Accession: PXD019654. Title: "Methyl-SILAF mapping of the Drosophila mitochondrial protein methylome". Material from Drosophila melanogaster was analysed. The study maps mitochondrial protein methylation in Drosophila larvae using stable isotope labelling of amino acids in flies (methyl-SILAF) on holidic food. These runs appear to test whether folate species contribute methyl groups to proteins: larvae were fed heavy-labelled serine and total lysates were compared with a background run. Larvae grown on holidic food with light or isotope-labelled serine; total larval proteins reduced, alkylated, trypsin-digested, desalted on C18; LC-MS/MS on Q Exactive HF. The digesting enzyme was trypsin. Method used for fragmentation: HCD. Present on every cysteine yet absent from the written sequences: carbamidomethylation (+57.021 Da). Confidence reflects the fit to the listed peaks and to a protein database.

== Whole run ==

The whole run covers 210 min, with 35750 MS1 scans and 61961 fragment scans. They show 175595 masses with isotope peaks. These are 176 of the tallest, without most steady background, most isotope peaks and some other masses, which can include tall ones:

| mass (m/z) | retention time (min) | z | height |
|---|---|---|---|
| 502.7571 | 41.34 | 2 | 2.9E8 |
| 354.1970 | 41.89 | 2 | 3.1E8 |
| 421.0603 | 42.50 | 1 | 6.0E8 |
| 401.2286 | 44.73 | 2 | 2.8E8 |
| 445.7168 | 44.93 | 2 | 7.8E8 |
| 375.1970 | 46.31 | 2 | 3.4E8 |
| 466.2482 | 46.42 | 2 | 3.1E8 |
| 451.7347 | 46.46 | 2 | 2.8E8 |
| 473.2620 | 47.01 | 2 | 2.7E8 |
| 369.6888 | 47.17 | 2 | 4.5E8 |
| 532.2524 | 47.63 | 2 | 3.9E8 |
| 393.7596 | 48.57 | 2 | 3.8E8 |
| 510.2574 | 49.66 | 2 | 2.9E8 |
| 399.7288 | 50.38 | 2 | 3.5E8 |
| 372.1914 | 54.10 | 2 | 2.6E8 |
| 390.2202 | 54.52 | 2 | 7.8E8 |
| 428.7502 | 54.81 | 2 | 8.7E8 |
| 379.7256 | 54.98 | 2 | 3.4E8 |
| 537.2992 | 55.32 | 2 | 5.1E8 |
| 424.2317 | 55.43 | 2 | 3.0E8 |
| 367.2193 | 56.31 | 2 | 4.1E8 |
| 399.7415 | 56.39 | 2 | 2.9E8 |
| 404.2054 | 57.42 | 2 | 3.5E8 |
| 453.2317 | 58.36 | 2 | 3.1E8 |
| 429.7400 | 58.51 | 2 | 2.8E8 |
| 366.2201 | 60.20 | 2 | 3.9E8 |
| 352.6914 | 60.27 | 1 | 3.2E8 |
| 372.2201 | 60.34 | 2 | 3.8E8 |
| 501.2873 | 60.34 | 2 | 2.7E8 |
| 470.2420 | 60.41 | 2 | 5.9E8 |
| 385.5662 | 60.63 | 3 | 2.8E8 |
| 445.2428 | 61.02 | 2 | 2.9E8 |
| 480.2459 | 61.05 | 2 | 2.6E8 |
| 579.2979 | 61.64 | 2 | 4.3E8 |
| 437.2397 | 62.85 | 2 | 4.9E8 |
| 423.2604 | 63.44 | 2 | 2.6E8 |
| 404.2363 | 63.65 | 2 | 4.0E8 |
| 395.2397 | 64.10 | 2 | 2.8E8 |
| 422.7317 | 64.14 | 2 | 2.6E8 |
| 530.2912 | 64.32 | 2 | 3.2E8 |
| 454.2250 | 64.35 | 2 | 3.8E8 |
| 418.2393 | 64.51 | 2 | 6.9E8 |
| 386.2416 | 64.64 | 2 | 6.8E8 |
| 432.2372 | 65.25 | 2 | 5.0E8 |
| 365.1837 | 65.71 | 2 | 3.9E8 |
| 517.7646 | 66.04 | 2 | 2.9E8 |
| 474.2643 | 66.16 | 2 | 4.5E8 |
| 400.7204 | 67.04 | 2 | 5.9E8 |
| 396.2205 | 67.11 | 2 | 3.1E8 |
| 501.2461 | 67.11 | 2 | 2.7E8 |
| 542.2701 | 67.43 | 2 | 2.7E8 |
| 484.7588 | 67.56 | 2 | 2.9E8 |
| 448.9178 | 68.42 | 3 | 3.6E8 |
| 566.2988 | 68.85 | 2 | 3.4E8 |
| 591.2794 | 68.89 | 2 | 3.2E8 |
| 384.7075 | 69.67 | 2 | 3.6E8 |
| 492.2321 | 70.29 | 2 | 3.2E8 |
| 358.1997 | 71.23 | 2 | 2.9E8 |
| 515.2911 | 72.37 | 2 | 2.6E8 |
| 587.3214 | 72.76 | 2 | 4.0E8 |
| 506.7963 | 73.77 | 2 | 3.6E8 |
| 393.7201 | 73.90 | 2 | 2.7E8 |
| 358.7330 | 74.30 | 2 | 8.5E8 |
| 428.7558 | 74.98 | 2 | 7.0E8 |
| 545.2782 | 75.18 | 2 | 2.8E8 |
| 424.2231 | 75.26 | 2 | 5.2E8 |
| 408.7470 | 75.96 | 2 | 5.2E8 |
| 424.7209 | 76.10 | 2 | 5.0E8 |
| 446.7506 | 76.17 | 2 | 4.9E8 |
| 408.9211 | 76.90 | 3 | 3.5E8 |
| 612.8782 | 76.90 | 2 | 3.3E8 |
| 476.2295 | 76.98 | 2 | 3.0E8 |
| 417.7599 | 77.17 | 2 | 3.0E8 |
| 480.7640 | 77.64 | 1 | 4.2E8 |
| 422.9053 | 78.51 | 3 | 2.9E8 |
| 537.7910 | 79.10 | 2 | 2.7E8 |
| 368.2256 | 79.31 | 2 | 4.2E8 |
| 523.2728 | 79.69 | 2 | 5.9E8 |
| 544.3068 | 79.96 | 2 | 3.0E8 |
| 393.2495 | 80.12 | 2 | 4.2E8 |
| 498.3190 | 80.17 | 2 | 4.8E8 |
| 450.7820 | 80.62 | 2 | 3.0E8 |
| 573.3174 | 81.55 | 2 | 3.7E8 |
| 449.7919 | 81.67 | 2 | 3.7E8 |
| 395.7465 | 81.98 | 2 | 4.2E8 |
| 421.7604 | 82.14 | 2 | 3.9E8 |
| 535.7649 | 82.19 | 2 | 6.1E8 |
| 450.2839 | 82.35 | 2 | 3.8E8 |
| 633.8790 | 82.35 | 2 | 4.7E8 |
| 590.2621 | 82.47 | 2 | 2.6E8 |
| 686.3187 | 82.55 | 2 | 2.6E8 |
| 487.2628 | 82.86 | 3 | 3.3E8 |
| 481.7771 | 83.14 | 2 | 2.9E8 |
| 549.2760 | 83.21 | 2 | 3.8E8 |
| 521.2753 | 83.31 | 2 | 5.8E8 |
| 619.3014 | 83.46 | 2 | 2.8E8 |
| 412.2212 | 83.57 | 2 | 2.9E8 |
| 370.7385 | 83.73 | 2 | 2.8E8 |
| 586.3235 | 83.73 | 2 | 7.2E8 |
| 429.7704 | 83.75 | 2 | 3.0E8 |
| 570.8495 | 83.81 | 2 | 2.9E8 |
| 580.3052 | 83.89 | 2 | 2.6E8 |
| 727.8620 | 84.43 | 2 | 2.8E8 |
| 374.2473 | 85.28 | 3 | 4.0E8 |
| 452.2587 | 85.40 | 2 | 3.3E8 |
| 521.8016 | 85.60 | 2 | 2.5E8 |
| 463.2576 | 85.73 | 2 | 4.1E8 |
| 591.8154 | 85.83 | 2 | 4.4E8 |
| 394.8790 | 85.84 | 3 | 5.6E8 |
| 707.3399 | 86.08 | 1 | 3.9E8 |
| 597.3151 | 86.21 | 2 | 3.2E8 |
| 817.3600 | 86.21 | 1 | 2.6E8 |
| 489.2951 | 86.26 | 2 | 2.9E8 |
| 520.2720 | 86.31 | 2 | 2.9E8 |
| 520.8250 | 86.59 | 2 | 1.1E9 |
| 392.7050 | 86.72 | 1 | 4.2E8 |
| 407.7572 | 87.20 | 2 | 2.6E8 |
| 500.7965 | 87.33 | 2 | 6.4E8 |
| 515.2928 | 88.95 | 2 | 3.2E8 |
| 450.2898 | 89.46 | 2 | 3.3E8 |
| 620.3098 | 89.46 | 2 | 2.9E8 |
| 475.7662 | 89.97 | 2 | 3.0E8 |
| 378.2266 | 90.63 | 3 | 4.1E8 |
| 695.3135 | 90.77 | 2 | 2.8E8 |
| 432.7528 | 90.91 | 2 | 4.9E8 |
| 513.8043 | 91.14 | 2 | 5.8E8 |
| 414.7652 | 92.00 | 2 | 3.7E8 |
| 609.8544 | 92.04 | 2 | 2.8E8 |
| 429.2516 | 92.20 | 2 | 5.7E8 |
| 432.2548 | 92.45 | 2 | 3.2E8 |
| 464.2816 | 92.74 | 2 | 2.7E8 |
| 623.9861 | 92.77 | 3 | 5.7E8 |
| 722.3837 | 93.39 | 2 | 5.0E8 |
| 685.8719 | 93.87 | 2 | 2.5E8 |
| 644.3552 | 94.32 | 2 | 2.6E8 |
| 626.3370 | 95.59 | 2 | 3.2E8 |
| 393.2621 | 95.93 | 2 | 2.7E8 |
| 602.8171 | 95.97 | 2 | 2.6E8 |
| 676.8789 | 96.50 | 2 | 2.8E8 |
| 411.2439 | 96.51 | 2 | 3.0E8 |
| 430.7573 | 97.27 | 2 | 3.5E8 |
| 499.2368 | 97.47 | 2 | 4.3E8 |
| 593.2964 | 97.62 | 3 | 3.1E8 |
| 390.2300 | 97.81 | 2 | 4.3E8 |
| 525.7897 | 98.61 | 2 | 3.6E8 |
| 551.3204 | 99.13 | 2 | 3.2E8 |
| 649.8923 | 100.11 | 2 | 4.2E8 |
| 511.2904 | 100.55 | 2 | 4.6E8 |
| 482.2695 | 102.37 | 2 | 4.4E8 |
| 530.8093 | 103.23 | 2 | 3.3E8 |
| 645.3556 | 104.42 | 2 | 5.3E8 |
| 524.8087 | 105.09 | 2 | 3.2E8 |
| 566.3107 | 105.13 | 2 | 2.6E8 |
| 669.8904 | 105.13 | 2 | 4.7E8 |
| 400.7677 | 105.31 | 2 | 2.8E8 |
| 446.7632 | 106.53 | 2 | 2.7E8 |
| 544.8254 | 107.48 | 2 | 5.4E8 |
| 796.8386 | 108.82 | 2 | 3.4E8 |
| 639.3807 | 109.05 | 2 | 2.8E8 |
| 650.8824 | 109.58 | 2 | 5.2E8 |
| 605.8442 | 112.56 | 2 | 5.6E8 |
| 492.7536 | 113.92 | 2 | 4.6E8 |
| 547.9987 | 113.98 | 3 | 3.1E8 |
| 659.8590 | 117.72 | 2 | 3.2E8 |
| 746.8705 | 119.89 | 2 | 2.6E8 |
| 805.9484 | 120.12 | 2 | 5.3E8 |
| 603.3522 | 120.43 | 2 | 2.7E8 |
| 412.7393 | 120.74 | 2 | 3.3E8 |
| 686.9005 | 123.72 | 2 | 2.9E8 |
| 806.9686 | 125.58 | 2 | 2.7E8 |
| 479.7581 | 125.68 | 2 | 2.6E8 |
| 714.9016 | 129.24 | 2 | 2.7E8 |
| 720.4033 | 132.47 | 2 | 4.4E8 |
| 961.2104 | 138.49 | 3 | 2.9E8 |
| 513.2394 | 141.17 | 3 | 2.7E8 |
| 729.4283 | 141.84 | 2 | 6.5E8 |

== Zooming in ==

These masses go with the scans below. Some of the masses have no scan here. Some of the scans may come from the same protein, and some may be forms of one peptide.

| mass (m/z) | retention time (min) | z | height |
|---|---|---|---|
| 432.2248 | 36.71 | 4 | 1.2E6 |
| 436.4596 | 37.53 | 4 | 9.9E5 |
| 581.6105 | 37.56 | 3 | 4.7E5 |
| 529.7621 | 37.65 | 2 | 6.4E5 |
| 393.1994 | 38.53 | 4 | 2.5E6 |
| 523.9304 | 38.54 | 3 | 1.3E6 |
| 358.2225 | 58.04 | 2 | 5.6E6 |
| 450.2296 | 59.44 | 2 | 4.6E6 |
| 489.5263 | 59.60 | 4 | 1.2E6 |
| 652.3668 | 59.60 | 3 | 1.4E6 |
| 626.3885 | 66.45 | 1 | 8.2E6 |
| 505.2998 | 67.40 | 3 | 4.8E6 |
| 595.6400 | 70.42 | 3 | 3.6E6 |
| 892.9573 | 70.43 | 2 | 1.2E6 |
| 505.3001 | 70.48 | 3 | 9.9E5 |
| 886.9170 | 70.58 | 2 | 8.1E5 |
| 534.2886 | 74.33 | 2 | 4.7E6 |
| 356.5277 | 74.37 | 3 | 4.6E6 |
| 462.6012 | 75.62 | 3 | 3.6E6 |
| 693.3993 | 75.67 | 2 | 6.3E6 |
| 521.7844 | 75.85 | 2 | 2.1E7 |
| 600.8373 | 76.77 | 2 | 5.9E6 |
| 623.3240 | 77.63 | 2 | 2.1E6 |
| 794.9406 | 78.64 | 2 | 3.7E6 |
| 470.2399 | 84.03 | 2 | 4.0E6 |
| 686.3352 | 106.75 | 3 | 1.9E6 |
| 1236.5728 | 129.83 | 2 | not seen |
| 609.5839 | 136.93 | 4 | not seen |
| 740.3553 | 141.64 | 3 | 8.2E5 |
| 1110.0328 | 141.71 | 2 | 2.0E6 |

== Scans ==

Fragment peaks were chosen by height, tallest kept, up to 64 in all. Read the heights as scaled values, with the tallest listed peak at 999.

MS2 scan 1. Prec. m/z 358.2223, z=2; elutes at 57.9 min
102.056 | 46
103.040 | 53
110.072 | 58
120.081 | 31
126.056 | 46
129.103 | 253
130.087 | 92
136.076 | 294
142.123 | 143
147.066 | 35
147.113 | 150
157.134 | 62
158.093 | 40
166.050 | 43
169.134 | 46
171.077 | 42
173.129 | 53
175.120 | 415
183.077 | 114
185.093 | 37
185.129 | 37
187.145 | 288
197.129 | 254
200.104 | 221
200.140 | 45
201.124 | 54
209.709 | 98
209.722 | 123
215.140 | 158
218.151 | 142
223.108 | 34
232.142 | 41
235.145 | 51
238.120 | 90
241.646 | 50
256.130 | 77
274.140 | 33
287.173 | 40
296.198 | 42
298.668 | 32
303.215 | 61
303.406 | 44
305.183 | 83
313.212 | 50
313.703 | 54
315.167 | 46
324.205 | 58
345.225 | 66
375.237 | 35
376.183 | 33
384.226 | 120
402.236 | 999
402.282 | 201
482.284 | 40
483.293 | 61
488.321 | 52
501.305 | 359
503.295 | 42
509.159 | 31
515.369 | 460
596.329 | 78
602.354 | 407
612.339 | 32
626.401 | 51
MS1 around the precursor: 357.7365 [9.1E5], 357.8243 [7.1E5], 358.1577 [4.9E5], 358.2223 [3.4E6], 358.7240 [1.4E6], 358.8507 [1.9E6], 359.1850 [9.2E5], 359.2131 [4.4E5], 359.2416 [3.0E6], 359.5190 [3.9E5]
Likeliest peptide: ITVPSAK
Match confidence: confident
Protein: DnaJ homolog l(2)tid, mitochondrial (l(2)tid, Q27237)
Peak assignments: y1-18 = 129.103; y1-17 = 130.087; y1 = 147.113; internal-PS = 185.093; a2 = 187.145; b2-18 = 197.129; y2-18 = 200.140; y2-17 = 201.124; b2 = 215.140; y2 = 218.151; internal-PSA-18 = 238.120; internal-PSA = 256.130; y3-18 = 287.173; b3-18 = 296.198; y3 = 305.183; y4-18 = 384.226; y4 = 402.236; y5-18 = 483.293; y5 = 501.305; y6 = 602.354

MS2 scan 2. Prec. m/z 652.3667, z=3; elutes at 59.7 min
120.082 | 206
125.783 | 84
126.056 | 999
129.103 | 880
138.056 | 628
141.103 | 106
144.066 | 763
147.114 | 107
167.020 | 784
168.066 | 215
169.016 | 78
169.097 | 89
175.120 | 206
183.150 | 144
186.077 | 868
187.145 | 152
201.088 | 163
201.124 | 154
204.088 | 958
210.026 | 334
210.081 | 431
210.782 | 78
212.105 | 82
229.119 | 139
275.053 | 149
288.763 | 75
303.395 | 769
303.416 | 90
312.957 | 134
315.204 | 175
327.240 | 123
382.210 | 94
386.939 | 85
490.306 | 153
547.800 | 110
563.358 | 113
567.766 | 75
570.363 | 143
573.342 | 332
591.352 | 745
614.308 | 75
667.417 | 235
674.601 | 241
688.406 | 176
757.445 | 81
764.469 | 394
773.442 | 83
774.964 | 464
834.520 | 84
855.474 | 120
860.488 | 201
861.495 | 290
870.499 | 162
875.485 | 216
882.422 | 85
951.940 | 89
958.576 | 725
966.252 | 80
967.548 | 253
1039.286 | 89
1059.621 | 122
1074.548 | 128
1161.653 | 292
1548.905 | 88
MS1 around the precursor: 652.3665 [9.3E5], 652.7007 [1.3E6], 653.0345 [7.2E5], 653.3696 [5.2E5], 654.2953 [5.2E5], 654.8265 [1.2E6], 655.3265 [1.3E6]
Likeliest peptide: KVVYTPPPPPPTKK with O-linked sugar of composition HexNAc2 (+406.159 Da) (unlocalised)
Match confidence: probable
Protein: Uncharacterized protein (Dmel\CG32241, Q8IRB3)
Peak assignments: y1-18 = 129.103; oxonium HexNAc fragment = 138.056; oxonium HexNAc fragment = 144.066; y1 = 147.114; oxonium HexNAc-2H2O = 168.066; oxonium HexNAc-H2O = 186.077; oxonium HexNAc = 204.088; b3 = 327.240; b4 = 490.306; a5 = 563.358; y5 = 570.363; b5-18 = 573.342; b5 = 591.352; y6 = 667.417; b6 = 688.406; y7 = 764.469; Y0^2 = 774.964; y9 = 958.576; y10 = 1059.621

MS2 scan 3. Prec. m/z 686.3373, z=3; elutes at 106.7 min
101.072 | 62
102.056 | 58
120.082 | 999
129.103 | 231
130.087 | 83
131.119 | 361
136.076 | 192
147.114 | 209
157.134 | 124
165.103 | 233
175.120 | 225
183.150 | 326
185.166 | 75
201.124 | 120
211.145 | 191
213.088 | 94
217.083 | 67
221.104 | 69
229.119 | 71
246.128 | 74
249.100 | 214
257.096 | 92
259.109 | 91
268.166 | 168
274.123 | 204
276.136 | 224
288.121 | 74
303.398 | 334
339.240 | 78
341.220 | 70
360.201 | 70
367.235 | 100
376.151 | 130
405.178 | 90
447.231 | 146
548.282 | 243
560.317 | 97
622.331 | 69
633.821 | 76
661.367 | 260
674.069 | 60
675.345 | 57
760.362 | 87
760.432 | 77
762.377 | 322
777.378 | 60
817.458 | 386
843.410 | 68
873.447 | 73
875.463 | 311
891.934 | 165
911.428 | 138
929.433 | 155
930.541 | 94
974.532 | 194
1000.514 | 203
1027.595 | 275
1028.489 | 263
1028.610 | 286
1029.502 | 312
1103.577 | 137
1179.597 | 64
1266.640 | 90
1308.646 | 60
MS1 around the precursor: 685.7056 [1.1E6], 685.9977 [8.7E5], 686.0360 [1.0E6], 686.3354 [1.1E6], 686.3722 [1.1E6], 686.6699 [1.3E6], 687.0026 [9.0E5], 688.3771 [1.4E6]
Likeliest peptide: FQEVSEAYEVLSDEQKR
Match confidence: confident
Protein: DnaJ homolog l(2)tid, mitochondrial (l(2)tid, Q27237)
Peak assignments: immonium Q = 101.072; immonium E = 102.056; immonium F = 120.082; immonium Y = 136.076; y1 = 175.120; b2-17 = 259.109; b2 = 276.136; internal-SEA = 288.121; b3 = 405.178; y4 = 560.317; y10^2 = 633.821; y5 = 675.345; y6 = 762.377; y13^2 = 777.378; y7 = 875.463; y8 = 974.532; y9 = 1103.577; y10 = 1266.640
Likely interfering peptide: LDADREAASVPLGVLTSGQR [z=3] - b2 = 229.119; y3 = 360.201; y4 = 447.231; y5 = 548.282; y6 = 661.367; y7 = 760.432; y8 = 817.458; b9 = 929.433; y9 = 930.541; y10 = 1027.595

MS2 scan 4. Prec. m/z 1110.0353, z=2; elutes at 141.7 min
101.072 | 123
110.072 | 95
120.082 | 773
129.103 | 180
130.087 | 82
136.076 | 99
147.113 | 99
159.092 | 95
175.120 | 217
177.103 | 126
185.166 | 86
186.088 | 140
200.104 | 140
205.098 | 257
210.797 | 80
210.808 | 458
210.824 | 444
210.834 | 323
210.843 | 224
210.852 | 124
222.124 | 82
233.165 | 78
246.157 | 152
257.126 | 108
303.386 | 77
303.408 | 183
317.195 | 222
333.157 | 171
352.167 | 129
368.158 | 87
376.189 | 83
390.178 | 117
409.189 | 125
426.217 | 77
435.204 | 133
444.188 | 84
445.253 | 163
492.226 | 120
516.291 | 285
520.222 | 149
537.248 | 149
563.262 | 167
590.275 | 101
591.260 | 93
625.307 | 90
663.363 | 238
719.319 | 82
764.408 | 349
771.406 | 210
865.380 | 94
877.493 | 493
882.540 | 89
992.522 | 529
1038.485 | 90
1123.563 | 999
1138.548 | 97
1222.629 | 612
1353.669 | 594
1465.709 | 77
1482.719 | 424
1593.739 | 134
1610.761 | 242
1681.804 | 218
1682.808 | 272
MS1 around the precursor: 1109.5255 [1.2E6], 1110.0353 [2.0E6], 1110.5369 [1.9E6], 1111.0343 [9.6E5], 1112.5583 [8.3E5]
Likeliest peptide: FGFGQAQEMVMDLTFAQAAR picked at isotope +1
Match confidence: confident
Protein: DnaJ homolog l(2)tid, mitochondrial (l(2)tid, Q27237)
Peak assignments: immonium Q = 101.072; immonium F = 120.082; y1 = 175.120; a2 = 177.103; internal-GQ = 186.088; internal-QA = 200.104; b2 = 205.098; y2 = 246.157; internal-GQA = 257.126; y3 = 317.195; internal-FGQ = 333.157; b3 = 352.167; internal-GFGQ = 390.178; b4 = 409.189; y4 = 445.253; y5 = 516.291; b5-17 = 520.222; b5 = 537.248; b6-18 = 590.275; b6-17 = 591.260; y6 = 663.363; b7-17 = 719.319; y7 = 764.408; b8 = 865.380; y8 = 877.493; y9 = 992.522; y10 = 1123.563; y11 = 1222.629; y12 = 1353.669; y13 = 1482.719; y14-17 = 1593.739; y14 = 1610.761; y15 = 1681.804; y15 M+1 = 1682.808

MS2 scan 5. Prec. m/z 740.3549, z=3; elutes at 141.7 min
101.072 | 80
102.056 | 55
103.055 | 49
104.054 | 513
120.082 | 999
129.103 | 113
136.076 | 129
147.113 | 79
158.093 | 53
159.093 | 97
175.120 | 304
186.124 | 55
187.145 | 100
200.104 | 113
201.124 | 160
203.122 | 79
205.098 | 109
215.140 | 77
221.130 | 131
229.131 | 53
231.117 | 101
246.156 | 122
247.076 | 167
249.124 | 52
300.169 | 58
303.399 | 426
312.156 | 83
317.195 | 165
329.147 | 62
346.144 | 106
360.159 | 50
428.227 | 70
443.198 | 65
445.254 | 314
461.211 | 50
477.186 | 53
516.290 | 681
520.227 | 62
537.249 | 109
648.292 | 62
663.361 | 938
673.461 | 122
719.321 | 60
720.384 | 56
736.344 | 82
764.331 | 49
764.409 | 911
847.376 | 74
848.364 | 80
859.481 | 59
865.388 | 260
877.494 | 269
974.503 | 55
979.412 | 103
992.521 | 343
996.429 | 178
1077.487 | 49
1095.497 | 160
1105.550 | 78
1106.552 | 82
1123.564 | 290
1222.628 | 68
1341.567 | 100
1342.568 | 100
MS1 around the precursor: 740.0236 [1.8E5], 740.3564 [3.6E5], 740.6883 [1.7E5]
Likeliest peptide: FGFGQAQEMVMDLTFAQAAR picked at isotope +1
Match confidence: confident
Protein: DnaJ homolog l(2)tid, mitochondrial (l(2)tid, Q27237)
Peak assignments: immonium Q = 101.072; immonium E = 102.056; immonium M = 104.054; immonium F = 120.082; y1-17 = 158.093; y1 = 175.120; internal-LT-28 = 187.145; internal-QA = 200.104; internal-MV-28 = 203.122; b2 = 205.098; internal-LT = 215.140; internal-TF-28 = 221.130; y2-17 = 229.131; internal-MV = 231.117; y2 = 246.156; internal-MD = 247.076; internal-TF = 249.124; y3-17 = 300.169; y3 = 317.195; internal-AQE = 329.147; internal-VMD = 346.144; internal-EMV = 360.159; y4-17 = 428.227; y4 = 445.254; internal-MDLT = 461.211; internal-MVMD = 477.186; y5 = 516.290; b5-17 = 520.227; b5 = 537.249; y6 = 663.361; b7-17 = 719.321; b7 = 736.344; y7 = 764.409; b8-18 = 847.376; b8-17 = 848.364; y8-18 = 859.481; b8 = 865.388; y8 = 877.494; y9-18 = 974.503; b9-17 = 979.412; y9 = 992.521; b9 = 996.429; b10-18 = 1077.487; b10 = 1095.497; y10-18 = 1105.550; y10-18 M+1 = 1106.552; y10 = 1123.564; y11 = 1222.628; b12 = 1341.567; b12 M+1 = 1342.568

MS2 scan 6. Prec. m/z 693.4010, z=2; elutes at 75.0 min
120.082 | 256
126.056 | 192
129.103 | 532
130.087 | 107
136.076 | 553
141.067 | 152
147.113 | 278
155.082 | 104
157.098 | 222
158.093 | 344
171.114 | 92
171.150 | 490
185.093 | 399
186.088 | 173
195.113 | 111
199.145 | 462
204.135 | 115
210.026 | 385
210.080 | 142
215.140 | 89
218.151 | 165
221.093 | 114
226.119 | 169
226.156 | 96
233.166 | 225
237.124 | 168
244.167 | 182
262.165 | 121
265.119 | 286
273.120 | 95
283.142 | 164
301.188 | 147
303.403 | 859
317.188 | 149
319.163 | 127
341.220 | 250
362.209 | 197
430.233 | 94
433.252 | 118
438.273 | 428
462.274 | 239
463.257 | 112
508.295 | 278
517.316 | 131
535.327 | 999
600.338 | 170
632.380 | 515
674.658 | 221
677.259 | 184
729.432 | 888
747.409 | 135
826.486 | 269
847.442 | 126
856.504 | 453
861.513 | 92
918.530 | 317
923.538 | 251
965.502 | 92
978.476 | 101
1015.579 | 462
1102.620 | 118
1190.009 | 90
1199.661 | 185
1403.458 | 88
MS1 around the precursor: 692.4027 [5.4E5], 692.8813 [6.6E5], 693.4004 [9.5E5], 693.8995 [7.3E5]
Likeliest peptide: VVYTPPPPPPPPK
Match confidence: confident
Protein: Uncharacterized protein (Dmel\CG32241, Q8IRB3)
Peak assignments: y1-18 = 129.103; y1-17 = 130.087; immonium Y = 136.076; y1 = 147.113; a2 = 171.150; b2 = 199.145; y2-18 = 226.156; y2 = 244.167; y3 = 341.220; b3 = 362.209; y4 = 438.273; y9^2 = 462.274; b4 = 463.257; y5 = 535.327; y6 = 632.380; y7 = 729.432; y8 = 826.486; y9 = 923.538

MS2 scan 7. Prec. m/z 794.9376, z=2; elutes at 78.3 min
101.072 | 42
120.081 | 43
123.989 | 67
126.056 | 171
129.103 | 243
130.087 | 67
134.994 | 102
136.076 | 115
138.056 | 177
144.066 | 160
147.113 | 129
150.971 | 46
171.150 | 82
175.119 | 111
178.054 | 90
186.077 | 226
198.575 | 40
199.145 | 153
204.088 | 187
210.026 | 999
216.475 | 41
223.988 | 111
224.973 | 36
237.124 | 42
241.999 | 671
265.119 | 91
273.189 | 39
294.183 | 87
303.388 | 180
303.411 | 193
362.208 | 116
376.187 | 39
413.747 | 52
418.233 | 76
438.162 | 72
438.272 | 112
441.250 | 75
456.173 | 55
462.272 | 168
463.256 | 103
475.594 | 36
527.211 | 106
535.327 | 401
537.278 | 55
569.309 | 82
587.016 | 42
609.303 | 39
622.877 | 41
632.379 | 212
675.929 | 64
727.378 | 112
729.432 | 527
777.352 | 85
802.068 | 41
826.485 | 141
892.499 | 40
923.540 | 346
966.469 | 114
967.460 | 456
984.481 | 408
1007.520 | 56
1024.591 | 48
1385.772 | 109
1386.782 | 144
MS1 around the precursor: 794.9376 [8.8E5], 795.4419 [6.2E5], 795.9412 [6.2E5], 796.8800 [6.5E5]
Likeliest peptide: none found

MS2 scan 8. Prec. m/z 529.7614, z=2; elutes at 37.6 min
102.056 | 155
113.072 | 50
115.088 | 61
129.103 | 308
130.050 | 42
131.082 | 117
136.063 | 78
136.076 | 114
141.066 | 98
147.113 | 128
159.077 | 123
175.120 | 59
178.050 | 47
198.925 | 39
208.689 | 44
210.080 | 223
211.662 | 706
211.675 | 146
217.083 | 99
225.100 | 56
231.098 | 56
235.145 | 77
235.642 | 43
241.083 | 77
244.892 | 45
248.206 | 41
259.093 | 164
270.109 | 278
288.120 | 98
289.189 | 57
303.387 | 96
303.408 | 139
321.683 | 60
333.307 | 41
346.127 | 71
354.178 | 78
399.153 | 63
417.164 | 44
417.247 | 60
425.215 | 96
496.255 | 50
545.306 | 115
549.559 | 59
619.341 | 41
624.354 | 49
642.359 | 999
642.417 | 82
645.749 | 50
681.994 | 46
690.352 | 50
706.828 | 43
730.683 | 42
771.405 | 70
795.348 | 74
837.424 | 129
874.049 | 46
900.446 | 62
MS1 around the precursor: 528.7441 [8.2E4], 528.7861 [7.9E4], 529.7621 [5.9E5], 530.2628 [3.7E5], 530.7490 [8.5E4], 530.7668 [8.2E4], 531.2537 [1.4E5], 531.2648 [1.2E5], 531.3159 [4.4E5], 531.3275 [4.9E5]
Likeliest peptide: ASEEPGAGAAAK
Match confidence: confident
Protein: DnaJ homolog l(2)tid, mitochondrial (l(2)tid, Q27237)
Peak assignments: immonium E = 102.056; y1-18 = 129.103; a2 = 131.082; b2-18 = 141.066; y1 = 147.113; b2 = 159.077; b3-18 = 270.109; b3 = 288.120; y3 = 289.189; y8^2 = 321.683; internal-SEE = 346.127; internal-PGAGA = 354.178; b4-18 = 399.153; b4 = 417.164; y5 = 417.247; internal-PGAGAA = 425.215; y7 = 545.306; y8 = 642.359; y9 = 771.405; y10 = 900.446

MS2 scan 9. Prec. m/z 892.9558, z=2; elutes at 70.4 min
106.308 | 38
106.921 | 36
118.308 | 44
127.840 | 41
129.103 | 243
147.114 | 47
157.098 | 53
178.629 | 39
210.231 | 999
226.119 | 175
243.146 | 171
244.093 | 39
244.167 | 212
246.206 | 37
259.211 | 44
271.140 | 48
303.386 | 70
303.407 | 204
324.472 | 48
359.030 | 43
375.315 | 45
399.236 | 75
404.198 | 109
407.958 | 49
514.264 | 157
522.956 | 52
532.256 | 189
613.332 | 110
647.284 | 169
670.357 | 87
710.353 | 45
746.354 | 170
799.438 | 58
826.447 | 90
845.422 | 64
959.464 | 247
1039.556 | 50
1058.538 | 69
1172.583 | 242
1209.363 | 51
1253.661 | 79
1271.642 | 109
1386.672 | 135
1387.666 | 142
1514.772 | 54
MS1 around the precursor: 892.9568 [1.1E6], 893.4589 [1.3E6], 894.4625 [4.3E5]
Likeliest peptide: GVNKDVNVNVVDQCPK
Match confidence: confident
Protein: DnaJ homolog l(2)tid, mitochondrial (l(2)tid, Q27237)
Peak assignments: a2 = 129.103; y1 = 147.114; b2 = 157.098; a3 = 243.146; internal-DQ = 244.093; y2 = 244.167; b3 = 271.140; b4 = 399.236; y3 = 404.198; b5 = 514.264; y4 = 532.256; b6 = 613.332; y5 = 647.284; b7-17 = 710.353; y6 = 746.354; b8 = 826.447; y7 = 845.422; y8 = 959.464; b10 = 1039.556; y9 = 1058.538; y10 = 1172.583; b12 = 1253.661; y11 = 1271.642; y12 = 1386.672; y12 M+1 = 1387.666; y13 = 1514.772

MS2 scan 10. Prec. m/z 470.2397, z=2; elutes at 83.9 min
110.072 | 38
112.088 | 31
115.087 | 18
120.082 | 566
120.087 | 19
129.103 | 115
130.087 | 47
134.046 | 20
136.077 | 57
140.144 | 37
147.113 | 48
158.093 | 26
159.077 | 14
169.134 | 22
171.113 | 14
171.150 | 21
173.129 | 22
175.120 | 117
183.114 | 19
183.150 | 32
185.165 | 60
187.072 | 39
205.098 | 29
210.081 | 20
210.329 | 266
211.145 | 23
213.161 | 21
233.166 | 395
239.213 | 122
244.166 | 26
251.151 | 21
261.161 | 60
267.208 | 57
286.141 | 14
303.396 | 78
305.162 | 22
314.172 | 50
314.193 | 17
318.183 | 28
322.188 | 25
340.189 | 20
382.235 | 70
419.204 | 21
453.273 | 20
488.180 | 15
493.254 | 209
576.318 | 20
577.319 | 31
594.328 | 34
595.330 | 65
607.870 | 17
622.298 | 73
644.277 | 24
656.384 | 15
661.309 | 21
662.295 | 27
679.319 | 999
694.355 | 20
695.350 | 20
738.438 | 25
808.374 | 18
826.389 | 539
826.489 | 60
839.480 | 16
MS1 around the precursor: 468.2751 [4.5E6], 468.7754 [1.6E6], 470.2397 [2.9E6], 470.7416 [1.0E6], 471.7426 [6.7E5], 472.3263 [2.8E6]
Likeliest peptide: IFGEGNFR
Match confidence: confident
Protein: DnaJ homolog l(2)tid, mitochondrial (l(2)tid, Q27237)
Peak assignments: immonium R-17 = 112.088; immonium F = 120.082; y1-17 = 158.093; internal-GE-28 = 159.077; y1 = 175.120; internal-GE = 187.072; internal-FG = 205.098; a2 = 233.166; b2 = 261.161; y2-17 = 305.162; b3 = 318.183; y2 = 322.188; y3-17 = 419.204; y4 = 493.254; y5 = 622.298; y6-18 = 661.309; y6-17 = 662.295; y6 = 679.319; y7-18 = 808.374; y7 = 826.389

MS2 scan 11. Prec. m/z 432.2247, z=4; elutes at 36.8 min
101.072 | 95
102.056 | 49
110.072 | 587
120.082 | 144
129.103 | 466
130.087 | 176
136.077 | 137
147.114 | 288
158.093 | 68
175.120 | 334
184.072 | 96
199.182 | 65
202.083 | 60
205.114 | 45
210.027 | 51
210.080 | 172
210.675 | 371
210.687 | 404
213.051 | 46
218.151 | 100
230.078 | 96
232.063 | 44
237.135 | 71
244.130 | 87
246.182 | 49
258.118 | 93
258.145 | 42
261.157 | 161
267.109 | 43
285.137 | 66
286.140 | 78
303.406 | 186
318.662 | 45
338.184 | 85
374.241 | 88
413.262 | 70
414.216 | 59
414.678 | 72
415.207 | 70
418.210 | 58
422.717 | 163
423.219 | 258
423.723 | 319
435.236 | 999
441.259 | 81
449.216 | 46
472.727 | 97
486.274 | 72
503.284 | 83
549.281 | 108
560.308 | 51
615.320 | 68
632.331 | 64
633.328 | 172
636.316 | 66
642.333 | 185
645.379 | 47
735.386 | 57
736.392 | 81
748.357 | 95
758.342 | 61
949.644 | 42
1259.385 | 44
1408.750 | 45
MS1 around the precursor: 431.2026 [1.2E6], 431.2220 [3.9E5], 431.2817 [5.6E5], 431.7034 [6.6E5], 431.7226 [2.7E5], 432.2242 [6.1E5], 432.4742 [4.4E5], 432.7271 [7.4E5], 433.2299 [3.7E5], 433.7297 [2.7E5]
Likeliest peptide: RVNAHGHGDHYVHVK
Match confidence: probable
Protein: DnaJ homolog l(2)tid, mitochondrial (l(2)tid, Q27237)
Peak assignments: immonium H = 110.072; y1-18 = 129.103; y1-17 = 130.087; immonium Y = 136.077; y1 = 147.114; y2 = 246.182; a4 = 413.262; b4 = 441.259; b9^2 = 472.727; b5-18 = 560.308; y5 = 645.379

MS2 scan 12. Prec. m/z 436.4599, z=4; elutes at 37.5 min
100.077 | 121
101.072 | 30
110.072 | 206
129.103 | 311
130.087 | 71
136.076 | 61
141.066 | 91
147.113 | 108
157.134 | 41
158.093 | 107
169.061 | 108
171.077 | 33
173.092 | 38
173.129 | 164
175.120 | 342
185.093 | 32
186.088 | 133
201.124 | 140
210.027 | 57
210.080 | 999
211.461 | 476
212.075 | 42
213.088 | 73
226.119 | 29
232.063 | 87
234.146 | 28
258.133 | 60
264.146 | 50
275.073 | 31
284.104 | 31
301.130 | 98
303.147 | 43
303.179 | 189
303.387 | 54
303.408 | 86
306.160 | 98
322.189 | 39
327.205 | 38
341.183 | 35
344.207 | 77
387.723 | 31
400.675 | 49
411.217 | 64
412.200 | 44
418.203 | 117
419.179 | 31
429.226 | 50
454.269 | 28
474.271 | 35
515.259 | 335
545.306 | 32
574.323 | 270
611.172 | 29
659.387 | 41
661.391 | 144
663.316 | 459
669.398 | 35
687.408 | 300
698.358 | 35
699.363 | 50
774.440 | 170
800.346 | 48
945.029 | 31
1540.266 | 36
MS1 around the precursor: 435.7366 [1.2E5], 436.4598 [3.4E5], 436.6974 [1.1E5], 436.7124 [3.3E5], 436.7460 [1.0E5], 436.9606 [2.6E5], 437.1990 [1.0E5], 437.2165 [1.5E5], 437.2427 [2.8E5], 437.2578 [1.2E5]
Likeliest peptide: KYHPDTNKEDPDAGR
Match confidence: probable
Protein: DnaJ homolog l(2)tid, mitochondrial (l(2)tid, Q27237)
Peak assignments: immonium H = 110.072; immonium Y = 136.076; y1-17 = 158.093; y1 = 175.120; y5^2 = 258.133; y3 = 303.179; b3-18 = 411.217; b3-17 = 412.200; y4 = 418.203; b3 = 429.226; y5 = 515.259; b11^2 = 663.316

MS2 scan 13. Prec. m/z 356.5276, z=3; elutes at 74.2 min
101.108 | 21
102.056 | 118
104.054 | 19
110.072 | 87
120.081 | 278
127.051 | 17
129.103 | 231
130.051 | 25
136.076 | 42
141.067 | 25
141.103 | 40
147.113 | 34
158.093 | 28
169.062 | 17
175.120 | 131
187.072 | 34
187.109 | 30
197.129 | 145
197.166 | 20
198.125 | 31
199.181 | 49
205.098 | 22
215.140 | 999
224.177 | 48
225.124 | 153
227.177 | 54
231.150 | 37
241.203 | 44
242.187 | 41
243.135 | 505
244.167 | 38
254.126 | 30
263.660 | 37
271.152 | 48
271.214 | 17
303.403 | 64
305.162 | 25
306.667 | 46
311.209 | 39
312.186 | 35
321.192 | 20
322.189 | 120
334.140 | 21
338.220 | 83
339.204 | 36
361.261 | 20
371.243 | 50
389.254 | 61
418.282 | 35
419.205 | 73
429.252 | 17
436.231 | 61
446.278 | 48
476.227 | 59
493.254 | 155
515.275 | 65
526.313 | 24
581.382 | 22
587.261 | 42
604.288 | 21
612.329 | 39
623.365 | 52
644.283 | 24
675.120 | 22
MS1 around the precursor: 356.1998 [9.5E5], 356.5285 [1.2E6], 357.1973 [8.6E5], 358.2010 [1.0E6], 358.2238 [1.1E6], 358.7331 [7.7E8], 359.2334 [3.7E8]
Against scan 10, the neutral mass is about 128.10 Da heavier. The peaks in common include scan 10's y1, y2 and y4. Moved by the same mass: that scan's b2 to 389.254 (b3 here), b3 to 446.278 (b4 here).
Likeliest peptide: KIFGEGNFR
Match confidence: confident
Protein: DnaJ homolog l(2)tid, mitochondrial (l(2)tid, Q27237)
Peak assignments: a1 = 101.108; immonium E = 102.056; immonium F = 120.081; y1-17 = 158.093; y1 = 175.120; b2-18 = 224.177; b2 = 242.187; y2-17 = 305.162; y2 = 322.189; internal-FGE = 334.140; a3 = 361.261; b3-18 = 371.243; b3 = 389.254; a4 = 418.282; y3-17 = 419.205; b4-17 = 429.252; y3 = 436.231; b4 = 446.278; y4-17 = 476.227; y4 = 493.254; y5-18 = 604.288

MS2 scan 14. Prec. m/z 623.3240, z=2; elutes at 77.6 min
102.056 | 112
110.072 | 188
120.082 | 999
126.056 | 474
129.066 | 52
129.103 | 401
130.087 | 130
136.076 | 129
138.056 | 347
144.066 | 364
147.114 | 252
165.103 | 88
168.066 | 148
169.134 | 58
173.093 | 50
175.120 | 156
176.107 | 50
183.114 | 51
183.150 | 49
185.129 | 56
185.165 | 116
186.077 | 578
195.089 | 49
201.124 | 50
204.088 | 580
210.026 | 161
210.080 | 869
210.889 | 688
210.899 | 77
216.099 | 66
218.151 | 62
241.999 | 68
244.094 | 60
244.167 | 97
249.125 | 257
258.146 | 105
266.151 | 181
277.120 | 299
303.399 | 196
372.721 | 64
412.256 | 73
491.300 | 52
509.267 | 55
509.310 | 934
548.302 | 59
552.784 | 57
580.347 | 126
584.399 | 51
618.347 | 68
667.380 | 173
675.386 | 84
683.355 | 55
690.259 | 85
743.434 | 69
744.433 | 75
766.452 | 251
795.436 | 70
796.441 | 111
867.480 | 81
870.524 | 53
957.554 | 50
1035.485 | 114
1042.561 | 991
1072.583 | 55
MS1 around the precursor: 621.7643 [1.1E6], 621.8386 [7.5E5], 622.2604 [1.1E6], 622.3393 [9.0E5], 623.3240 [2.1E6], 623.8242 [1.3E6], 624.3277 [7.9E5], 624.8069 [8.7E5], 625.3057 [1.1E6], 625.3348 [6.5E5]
Likeliest peptide: FEVS(+203.08)APPAPK
Match confidence: probable
Protein: Uncharacterized protein (Dmel\CG32241, Q8IRB3)
Peak assignments: immonium E = 102.056; immonium F = 120.082; y1-18 = 129.103; y1-17 = 130.087; oxonium HexNAc fragment = 138.056; oxonium HexNAc fragment = 144.066; y1 = 147.114; oxonium HexNAc-2H2O = 168.066; oxonium HexNAc-H2O = 186.077; oxonium HexNAc = 204.088; y2 = 244.167; a2 = 249.125; internal-VSA = 258.146; internal-APP = 266.151; b2 = 277.120; y4 = 412.256; y5 = 509.310; y6 = 580.347; y7 = 667.380; y8 = 766.452; Y0 = 1042.561

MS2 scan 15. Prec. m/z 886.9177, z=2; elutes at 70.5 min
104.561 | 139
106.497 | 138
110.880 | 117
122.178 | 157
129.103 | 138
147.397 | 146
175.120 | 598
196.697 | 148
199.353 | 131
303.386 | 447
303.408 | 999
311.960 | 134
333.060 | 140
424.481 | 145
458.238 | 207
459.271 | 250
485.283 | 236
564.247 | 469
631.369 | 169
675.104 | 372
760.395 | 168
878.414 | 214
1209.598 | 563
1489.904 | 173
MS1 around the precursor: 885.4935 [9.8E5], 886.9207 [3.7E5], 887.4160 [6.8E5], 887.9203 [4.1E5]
Likeliest peptide: REYDTYGQTAENIGR
Match confidence: probable
Protein: DnaJ homolog l(2)tid, mitochondrial (l(2)tid, Q27237)
Peak assignments: y1 = 175.120; y4 = 459.271; b4 = 564.247; y7 = 760.395; parent-17^2 = 878.414; y11 = 1209.598

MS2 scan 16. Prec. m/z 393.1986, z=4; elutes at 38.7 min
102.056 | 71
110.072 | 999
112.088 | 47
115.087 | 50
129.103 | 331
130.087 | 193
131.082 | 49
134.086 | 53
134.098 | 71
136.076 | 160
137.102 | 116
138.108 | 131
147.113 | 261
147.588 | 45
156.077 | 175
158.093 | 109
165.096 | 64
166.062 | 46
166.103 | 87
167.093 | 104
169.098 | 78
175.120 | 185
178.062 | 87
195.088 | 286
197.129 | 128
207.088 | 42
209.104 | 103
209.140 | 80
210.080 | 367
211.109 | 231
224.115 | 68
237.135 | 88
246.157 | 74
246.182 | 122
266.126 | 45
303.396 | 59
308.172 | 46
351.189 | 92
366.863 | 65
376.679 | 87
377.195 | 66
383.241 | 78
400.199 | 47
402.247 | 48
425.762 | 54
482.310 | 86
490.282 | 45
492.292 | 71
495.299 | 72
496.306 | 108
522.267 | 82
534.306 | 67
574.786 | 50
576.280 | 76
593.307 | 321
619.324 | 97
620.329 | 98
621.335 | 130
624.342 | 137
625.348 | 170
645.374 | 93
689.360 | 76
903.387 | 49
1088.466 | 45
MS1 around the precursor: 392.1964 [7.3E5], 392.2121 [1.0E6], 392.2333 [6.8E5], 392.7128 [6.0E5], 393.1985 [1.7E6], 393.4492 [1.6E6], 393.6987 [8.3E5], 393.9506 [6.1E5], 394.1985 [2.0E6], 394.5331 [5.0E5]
Relative to scan 11, this peptide measures about 156.10 Da lighter. Recurring here: that scan's y1, y2 and y5.
Likeliest peptide: VNAHGHGDHYVHVK
Match confidence: probable
Protein: DnaJ homolog l(2)tid, mitochondrial (l(2)tid, Q27237)
Peak assignments: immonium H = 110.072; y1-18 = 129.103; y1-17 = 130.087; immonium Y = 136.076; y1 = 147.113; y2 = 246.182; internal-AHG = 266.126; y3 = 383.241; internal-HYV = 400.199; y4 = 482.310; y10^2 = 574.786; y5 = 645.374; b10 = 1088.466

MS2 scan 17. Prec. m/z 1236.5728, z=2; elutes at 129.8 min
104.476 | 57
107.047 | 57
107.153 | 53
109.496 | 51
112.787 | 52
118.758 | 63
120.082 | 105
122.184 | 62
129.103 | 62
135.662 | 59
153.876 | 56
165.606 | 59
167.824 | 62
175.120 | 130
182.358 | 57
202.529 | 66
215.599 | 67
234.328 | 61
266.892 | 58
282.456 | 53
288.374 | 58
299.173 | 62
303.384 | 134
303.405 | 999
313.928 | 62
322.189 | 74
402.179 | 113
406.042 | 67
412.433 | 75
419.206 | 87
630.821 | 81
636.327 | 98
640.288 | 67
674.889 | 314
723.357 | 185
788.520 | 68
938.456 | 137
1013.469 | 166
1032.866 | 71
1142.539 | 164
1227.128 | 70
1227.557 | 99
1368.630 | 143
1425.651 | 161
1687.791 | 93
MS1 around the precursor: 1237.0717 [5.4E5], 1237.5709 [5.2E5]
Likeliest peptide: QGGGFPGGGAGGFGPEGFSQSWQFR
Match confidence: probable
Protein: DnaJ homolog l(2)tid, mitochondrial (l(2)tid, Q27237)
Peak assignments: immonium F = 120.082; y1 = 175.120; y2 = 322.189; internal-QSW = 402.179; y4 = 636.327; b8-18 = 640.288; y5 = 723.357; y7 = 938.456; y20^2 = 1013.469; y9 = 1142.539; parent-18^2 = 1227.557; y11 = 1368.630; y12 = 1425.651

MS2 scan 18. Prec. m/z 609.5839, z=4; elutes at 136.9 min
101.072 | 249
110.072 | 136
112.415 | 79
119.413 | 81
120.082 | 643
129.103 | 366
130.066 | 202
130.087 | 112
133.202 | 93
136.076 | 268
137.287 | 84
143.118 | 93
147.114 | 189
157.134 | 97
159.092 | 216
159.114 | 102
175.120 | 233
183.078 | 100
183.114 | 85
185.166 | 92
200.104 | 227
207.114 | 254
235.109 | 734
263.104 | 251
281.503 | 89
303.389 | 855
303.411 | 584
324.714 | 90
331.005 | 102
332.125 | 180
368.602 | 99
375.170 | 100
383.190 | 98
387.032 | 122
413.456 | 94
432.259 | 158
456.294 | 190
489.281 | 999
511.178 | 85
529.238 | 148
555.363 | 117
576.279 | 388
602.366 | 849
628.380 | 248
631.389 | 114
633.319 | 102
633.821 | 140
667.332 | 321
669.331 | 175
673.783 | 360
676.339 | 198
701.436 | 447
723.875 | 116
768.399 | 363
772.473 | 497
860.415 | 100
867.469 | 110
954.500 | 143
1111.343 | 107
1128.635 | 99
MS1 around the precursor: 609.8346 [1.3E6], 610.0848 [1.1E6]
Likeliest peptide: REGADVHTDVAISLAQAVLGGTVR
Match confidence: probable
Protein: a variant or close relative of DnaJ homolog l(2)tid, mitochondrial (l(2)tid, Q27237)
Peak assignments: immonium Q = 101.072; immonium H = 110.072; y1 = 175.120; b7^2 = 383.190; y4 = 432.259; y5 = 489.281; b5 = 529.238; b11^2 = 576.279; y6 = 602.366; b13-18^2 = 667.332; b13^2 = 676.339; y7 = 701.436; b14-18^2 = 723.875; b15^2 = 768.399; y8 = 772.473

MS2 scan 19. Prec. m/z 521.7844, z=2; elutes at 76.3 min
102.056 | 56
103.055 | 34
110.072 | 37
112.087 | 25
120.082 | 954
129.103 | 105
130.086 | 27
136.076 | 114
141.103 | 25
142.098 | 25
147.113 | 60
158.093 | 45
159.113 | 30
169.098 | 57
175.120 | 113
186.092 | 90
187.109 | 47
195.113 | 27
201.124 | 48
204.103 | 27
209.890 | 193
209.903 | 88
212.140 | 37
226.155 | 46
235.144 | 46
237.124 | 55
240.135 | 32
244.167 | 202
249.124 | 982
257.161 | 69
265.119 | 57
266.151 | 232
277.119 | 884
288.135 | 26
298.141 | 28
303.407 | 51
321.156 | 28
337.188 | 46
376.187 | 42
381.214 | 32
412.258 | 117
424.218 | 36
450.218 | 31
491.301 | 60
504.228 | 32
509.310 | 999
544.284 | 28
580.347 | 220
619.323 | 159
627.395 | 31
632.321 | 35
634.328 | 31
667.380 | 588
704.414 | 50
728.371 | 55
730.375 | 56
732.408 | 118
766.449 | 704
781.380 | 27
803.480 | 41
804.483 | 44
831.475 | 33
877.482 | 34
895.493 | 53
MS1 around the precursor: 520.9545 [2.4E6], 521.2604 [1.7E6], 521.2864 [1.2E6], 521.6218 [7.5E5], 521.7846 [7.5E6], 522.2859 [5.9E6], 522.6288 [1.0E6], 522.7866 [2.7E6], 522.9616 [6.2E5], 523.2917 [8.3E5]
Likeliest peptide: FEVSAPPAPK
Match confidence: confident
Protein: Uncharacterized protein (Dmel\CG32241, Q8IRB3)
Peak assignments: immonium E = 102.056; immonium F = 120.082; y1-18 = 129.103; y1-17 = 130.086; internal-AP-28 = 141.103; y1 = 147.113; internal-VS-28 = 159.113; internal-AP = 169.098; internal-VS = 187.109; internal-PP = 195.113; y2-18 = 226.155; y2 = 244.167; a2 = 249.124; internal-APP = 266.151; b2 = 277.119; internal-APPA = 337.188; b3 = 376.187; y4 = 412.258; y5 = 509.310; y6 = 580.347; y7 = 667.380; b7 = 728.371; y8 = 766.449; y9-18 = 877.482; y9 = 895.493

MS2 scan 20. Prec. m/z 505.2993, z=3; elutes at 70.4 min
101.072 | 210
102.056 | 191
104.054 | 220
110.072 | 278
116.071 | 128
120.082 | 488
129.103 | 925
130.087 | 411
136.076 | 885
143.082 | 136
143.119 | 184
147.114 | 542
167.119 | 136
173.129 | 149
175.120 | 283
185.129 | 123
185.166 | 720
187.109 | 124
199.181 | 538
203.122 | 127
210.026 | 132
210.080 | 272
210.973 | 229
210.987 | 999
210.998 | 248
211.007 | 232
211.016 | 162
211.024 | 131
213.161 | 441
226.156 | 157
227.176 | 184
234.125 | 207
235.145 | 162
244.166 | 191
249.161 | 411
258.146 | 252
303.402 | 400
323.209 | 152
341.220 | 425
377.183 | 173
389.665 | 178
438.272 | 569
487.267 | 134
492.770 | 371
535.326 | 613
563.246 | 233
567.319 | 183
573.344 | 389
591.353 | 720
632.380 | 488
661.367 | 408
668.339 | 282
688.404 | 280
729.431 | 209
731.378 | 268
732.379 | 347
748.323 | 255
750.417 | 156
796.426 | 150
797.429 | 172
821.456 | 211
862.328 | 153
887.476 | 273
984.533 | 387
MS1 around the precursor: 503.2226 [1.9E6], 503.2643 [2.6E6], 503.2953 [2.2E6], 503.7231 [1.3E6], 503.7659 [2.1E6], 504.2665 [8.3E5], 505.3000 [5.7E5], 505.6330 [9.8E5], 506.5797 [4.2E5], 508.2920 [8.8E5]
Compared with scan 6, this peptide measures about 128.09 Da heavier. Recurring here: scan 6's y1, y2, y3, y4, y5, y6 and y7. Moved by the same mass: scan 6's b4 to 591.353 (b5 here).
Likeliest peptide: KVVYTPPPPPPPPK
Match confidence: confident
Protein: Uncharacterized protein (Dmel\CG32241, Q8IRB3)
Peak assignments: y1-18 = 129.103; y1-17 = 130.087; immonium Y = 136.076; y1 = 147.114; y2-18 = 226.156; y2 = 244.166; y3-18 = 323.209; y3 = 341.220; y4 = 438.272; y5 = 535.326; b5-18 = 573.344; b5 = 591.353; y6 = 632.380; b6 = 688.404; y7 = 729.431

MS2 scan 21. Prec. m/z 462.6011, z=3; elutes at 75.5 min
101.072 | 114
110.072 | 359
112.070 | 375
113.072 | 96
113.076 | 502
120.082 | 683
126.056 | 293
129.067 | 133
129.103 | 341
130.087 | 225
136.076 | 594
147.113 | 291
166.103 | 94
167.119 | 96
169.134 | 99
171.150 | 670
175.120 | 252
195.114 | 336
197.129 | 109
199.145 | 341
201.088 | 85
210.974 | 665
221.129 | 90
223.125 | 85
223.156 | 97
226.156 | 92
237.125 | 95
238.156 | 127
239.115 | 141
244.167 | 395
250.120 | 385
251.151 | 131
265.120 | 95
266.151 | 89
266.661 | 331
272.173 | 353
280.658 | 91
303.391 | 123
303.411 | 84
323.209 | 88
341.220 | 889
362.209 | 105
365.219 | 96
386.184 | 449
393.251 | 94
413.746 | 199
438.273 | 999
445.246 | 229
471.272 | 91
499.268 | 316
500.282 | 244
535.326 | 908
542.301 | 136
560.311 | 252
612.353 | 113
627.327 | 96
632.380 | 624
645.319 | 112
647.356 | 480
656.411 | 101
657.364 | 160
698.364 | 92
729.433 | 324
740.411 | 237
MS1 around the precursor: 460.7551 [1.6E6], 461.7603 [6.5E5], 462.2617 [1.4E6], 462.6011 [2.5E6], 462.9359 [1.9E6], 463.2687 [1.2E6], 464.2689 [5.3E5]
Same neutral mass as scan 6, in a different charge state and at about the same time. Shared peaks include that scan's b3, y1, y2, y3, y4, y5, y6 and y7.
Likeliest peptide: VVYTPPPPPPPPK
Match confidence: confident
Protein: Uncharacterized protein (Dmel\CG32241, Q8IRB3)
Peak assignments: y1-18 = 129.103; y1-17 = 130.087; immonium Y = 136.076; y1 = 147.113; internal-PP-28 = 167.119; a2 = 171.150; internal-PP = 195.114; b2 = 199.145; y2-18 = 226.156; internal-YT-28 = 237.125; y2 = 244.167; internal-YT = 265.120; y3-18 = 323.209; y3 = 341.220; b3 = 362.209; y7^2 = 365.219; y8^2 = 413.746; y4 = 438.273; b4-18 = 445.246; y5 = 535.326; b5-18 = 542.301; b5 = 560.311; y6 = 632.380; b6 = 657.364; y7 = 729.433

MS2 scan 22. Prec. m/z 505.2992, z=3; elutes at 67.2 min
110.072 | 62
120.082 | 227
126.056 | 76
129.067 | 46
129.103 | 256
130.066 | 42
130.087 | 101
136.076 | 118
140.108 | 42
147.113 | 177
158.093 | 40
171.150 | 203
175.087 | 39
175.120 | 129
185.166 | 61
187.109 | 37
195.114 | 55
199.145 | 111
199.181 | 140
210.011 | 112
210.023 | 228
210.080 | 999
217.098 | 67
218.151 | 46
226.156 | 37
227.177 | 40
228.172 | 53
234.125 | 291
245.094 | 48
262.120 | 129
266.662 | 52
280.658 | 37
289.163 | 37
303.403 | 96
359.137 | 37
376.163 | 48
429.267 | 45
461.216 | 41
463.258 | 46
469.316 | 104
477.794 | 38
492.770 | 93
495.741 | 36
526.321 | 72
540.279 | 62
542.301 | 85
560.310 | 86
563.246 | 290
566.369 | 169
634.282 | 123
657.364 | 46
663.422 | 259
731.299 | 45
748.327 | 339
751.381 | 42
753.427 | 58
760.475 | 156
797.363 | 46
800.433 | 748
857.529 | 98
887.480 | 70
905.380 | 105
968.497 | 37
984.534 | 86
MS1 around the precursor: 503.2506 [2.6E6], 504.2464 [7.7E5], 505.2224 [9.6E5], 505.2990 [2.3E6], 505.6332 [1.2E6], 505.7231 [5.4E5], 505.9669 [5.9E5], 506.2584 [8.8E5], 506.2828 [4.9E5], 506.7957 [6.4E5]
Compared with scan 6, this peptide measures about 128.09 Da heavier. The peaks in common include scan 6's b2, b4 and y1. Moved by the same mass: scan 6's y3 to 469.316 (y4 here), y4 to 566.369 (y5 here), y5 to 663.422 (y6 here), y6 to 760.475 (y7 here), y7 to 857.529 (y8 here).
Likeliest peptide: VVYTPPPPPPPPKK
Match confidence: confident
Protein: Uncharacterized protein (Dmel\CG32241, Q8IRB3)
Peak assignments: y1-18 = 129.103; y1-17 = 130.087; immonium Y = 136.076; y1 = 147.113; a2 = 171.150; b2 = 199.145; y8^2 = 429.267; b4 = 463.258; y4 = 469.316; y9^2 = 477.794; y10^2 = 526.321; b5-18 = 542.301; b5 = 560.310; y5 = 566.369; b6 = 657.364; y6 = 663.422; y7 = 760.475; y8 = 857.529

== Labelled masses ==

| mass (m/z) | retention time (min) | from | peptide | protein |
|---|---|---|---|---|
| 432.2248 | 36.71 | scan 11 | RVNAHGHGDHYVHVK | l(2)tid |
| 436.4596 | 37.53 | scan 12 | KYHPDTNKEDPDAGR | l(2)tid |
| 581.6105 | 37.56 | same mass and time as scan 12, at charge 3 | KYHPDTNKEDPDAGR | l(2)tid |
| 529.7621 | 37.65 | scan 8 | ASEEPGAGAAAK | l(2)tid |
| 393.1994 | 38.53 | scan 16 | VNAHGHGDHYVHVK | l(2)tid |
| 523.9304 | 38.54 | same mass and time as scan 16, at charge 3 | VNAHGHGDHYVHVK | l(2)tid |
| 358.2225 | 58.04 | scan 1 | ITVPSAK | l(2)tid |
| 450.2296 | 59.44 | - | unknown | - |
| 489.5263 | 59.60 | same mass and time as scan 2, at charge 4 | KVVYTPPPPPPTKK plus O-linked sugar of composition HexNAc2 (+406.159 Da), site not determined | Uncharacterized protein (Q8IRB3) |
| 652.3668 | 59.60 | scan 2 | KVVYTPPPPPPTKK with O-linked sugar of composition HexNAc2 (+406.159 Da) (unlocalised) | Uncharacterized protein (Q8IRB3) |
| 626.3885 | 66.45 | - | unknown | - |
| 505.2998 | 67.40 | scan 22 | VVYTPPPPPPPPKK | Uncharacterized protein (Q8IRB3) |
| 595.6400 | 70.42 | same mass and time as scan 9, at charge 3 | GVNKDVNVNVVDQCPK | l(2)tid |
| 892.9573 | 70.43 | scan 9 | GVNKDVNVNVVDQCPK | l(2)tid |
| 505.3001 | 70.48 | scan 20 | KVVYTPPPPPPPPK | Uncharacterized protein (Q8IRB3) |
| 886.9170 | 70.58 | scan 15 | REYDTYGQTAENIGR | l(2)tid |
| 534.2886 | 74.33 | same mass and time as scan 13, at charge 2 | KIFGEGNFR | l(2)tid |
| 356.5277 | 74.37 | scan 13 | KIFGEGNFR | l(2)tid |
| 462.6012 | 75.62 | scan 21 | VVYTPPPPPPPPK | Uncharacterized protein (Q8IRB3) |
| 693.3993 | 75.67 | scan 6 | VVYTPPPPPPPPK | Uncharacterized protein (Q8IRB3) |
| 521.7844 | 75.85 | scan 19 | FEVSAPPAPK | Uncharacterized protein (Q8IRB3) |
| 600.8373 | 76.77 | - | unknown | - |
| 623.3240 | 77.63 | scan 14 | FEVS(+203.08)APPAPK | Uncharacterized protein (Q8IRB3) |
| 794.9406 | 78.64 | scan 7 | unknown | - |
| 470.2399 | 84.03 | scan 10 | IFGEGNFR | l(2)tid |
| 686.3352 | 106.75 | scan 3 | FQEVSEAYEVLSDEQKR | l(2)tid |
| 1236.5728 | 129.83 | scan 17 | QGGGFPGGGAGGFGPEGFSQSWQFR | l(2)tid |
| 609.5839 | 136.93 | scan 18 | REGADVHTDVAISLAQAVLGGTVR | a variant or close relative of l(2)tid |
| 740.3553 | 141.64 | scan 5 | FGFGQAQEMVMDLTFAQAAR picked at isotope +1 | l(2)tid |
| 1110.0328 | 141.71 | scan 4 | FGFGQAQEMVMDLTFAQAAR picked at isotope +1 | l(2)tid |

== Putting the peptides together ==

- Scans 1, 3, 4, 5, 8, 9, 10, 11, 12, 13, 15, 16, 17 and 18: 13 peptides of DnaJ homolog l(2)tid, mitochondrial (l(2)tid, Q27237) or of its close relatives.
- Scans 2, 6, 14, 19, 20, 21 and 22: 5 peptides of Uncharacterized protein (Dmel\CG32241, Q8IRB3). These scans cover residues 137-150, 176-190 and 215-224 of its 415 residues.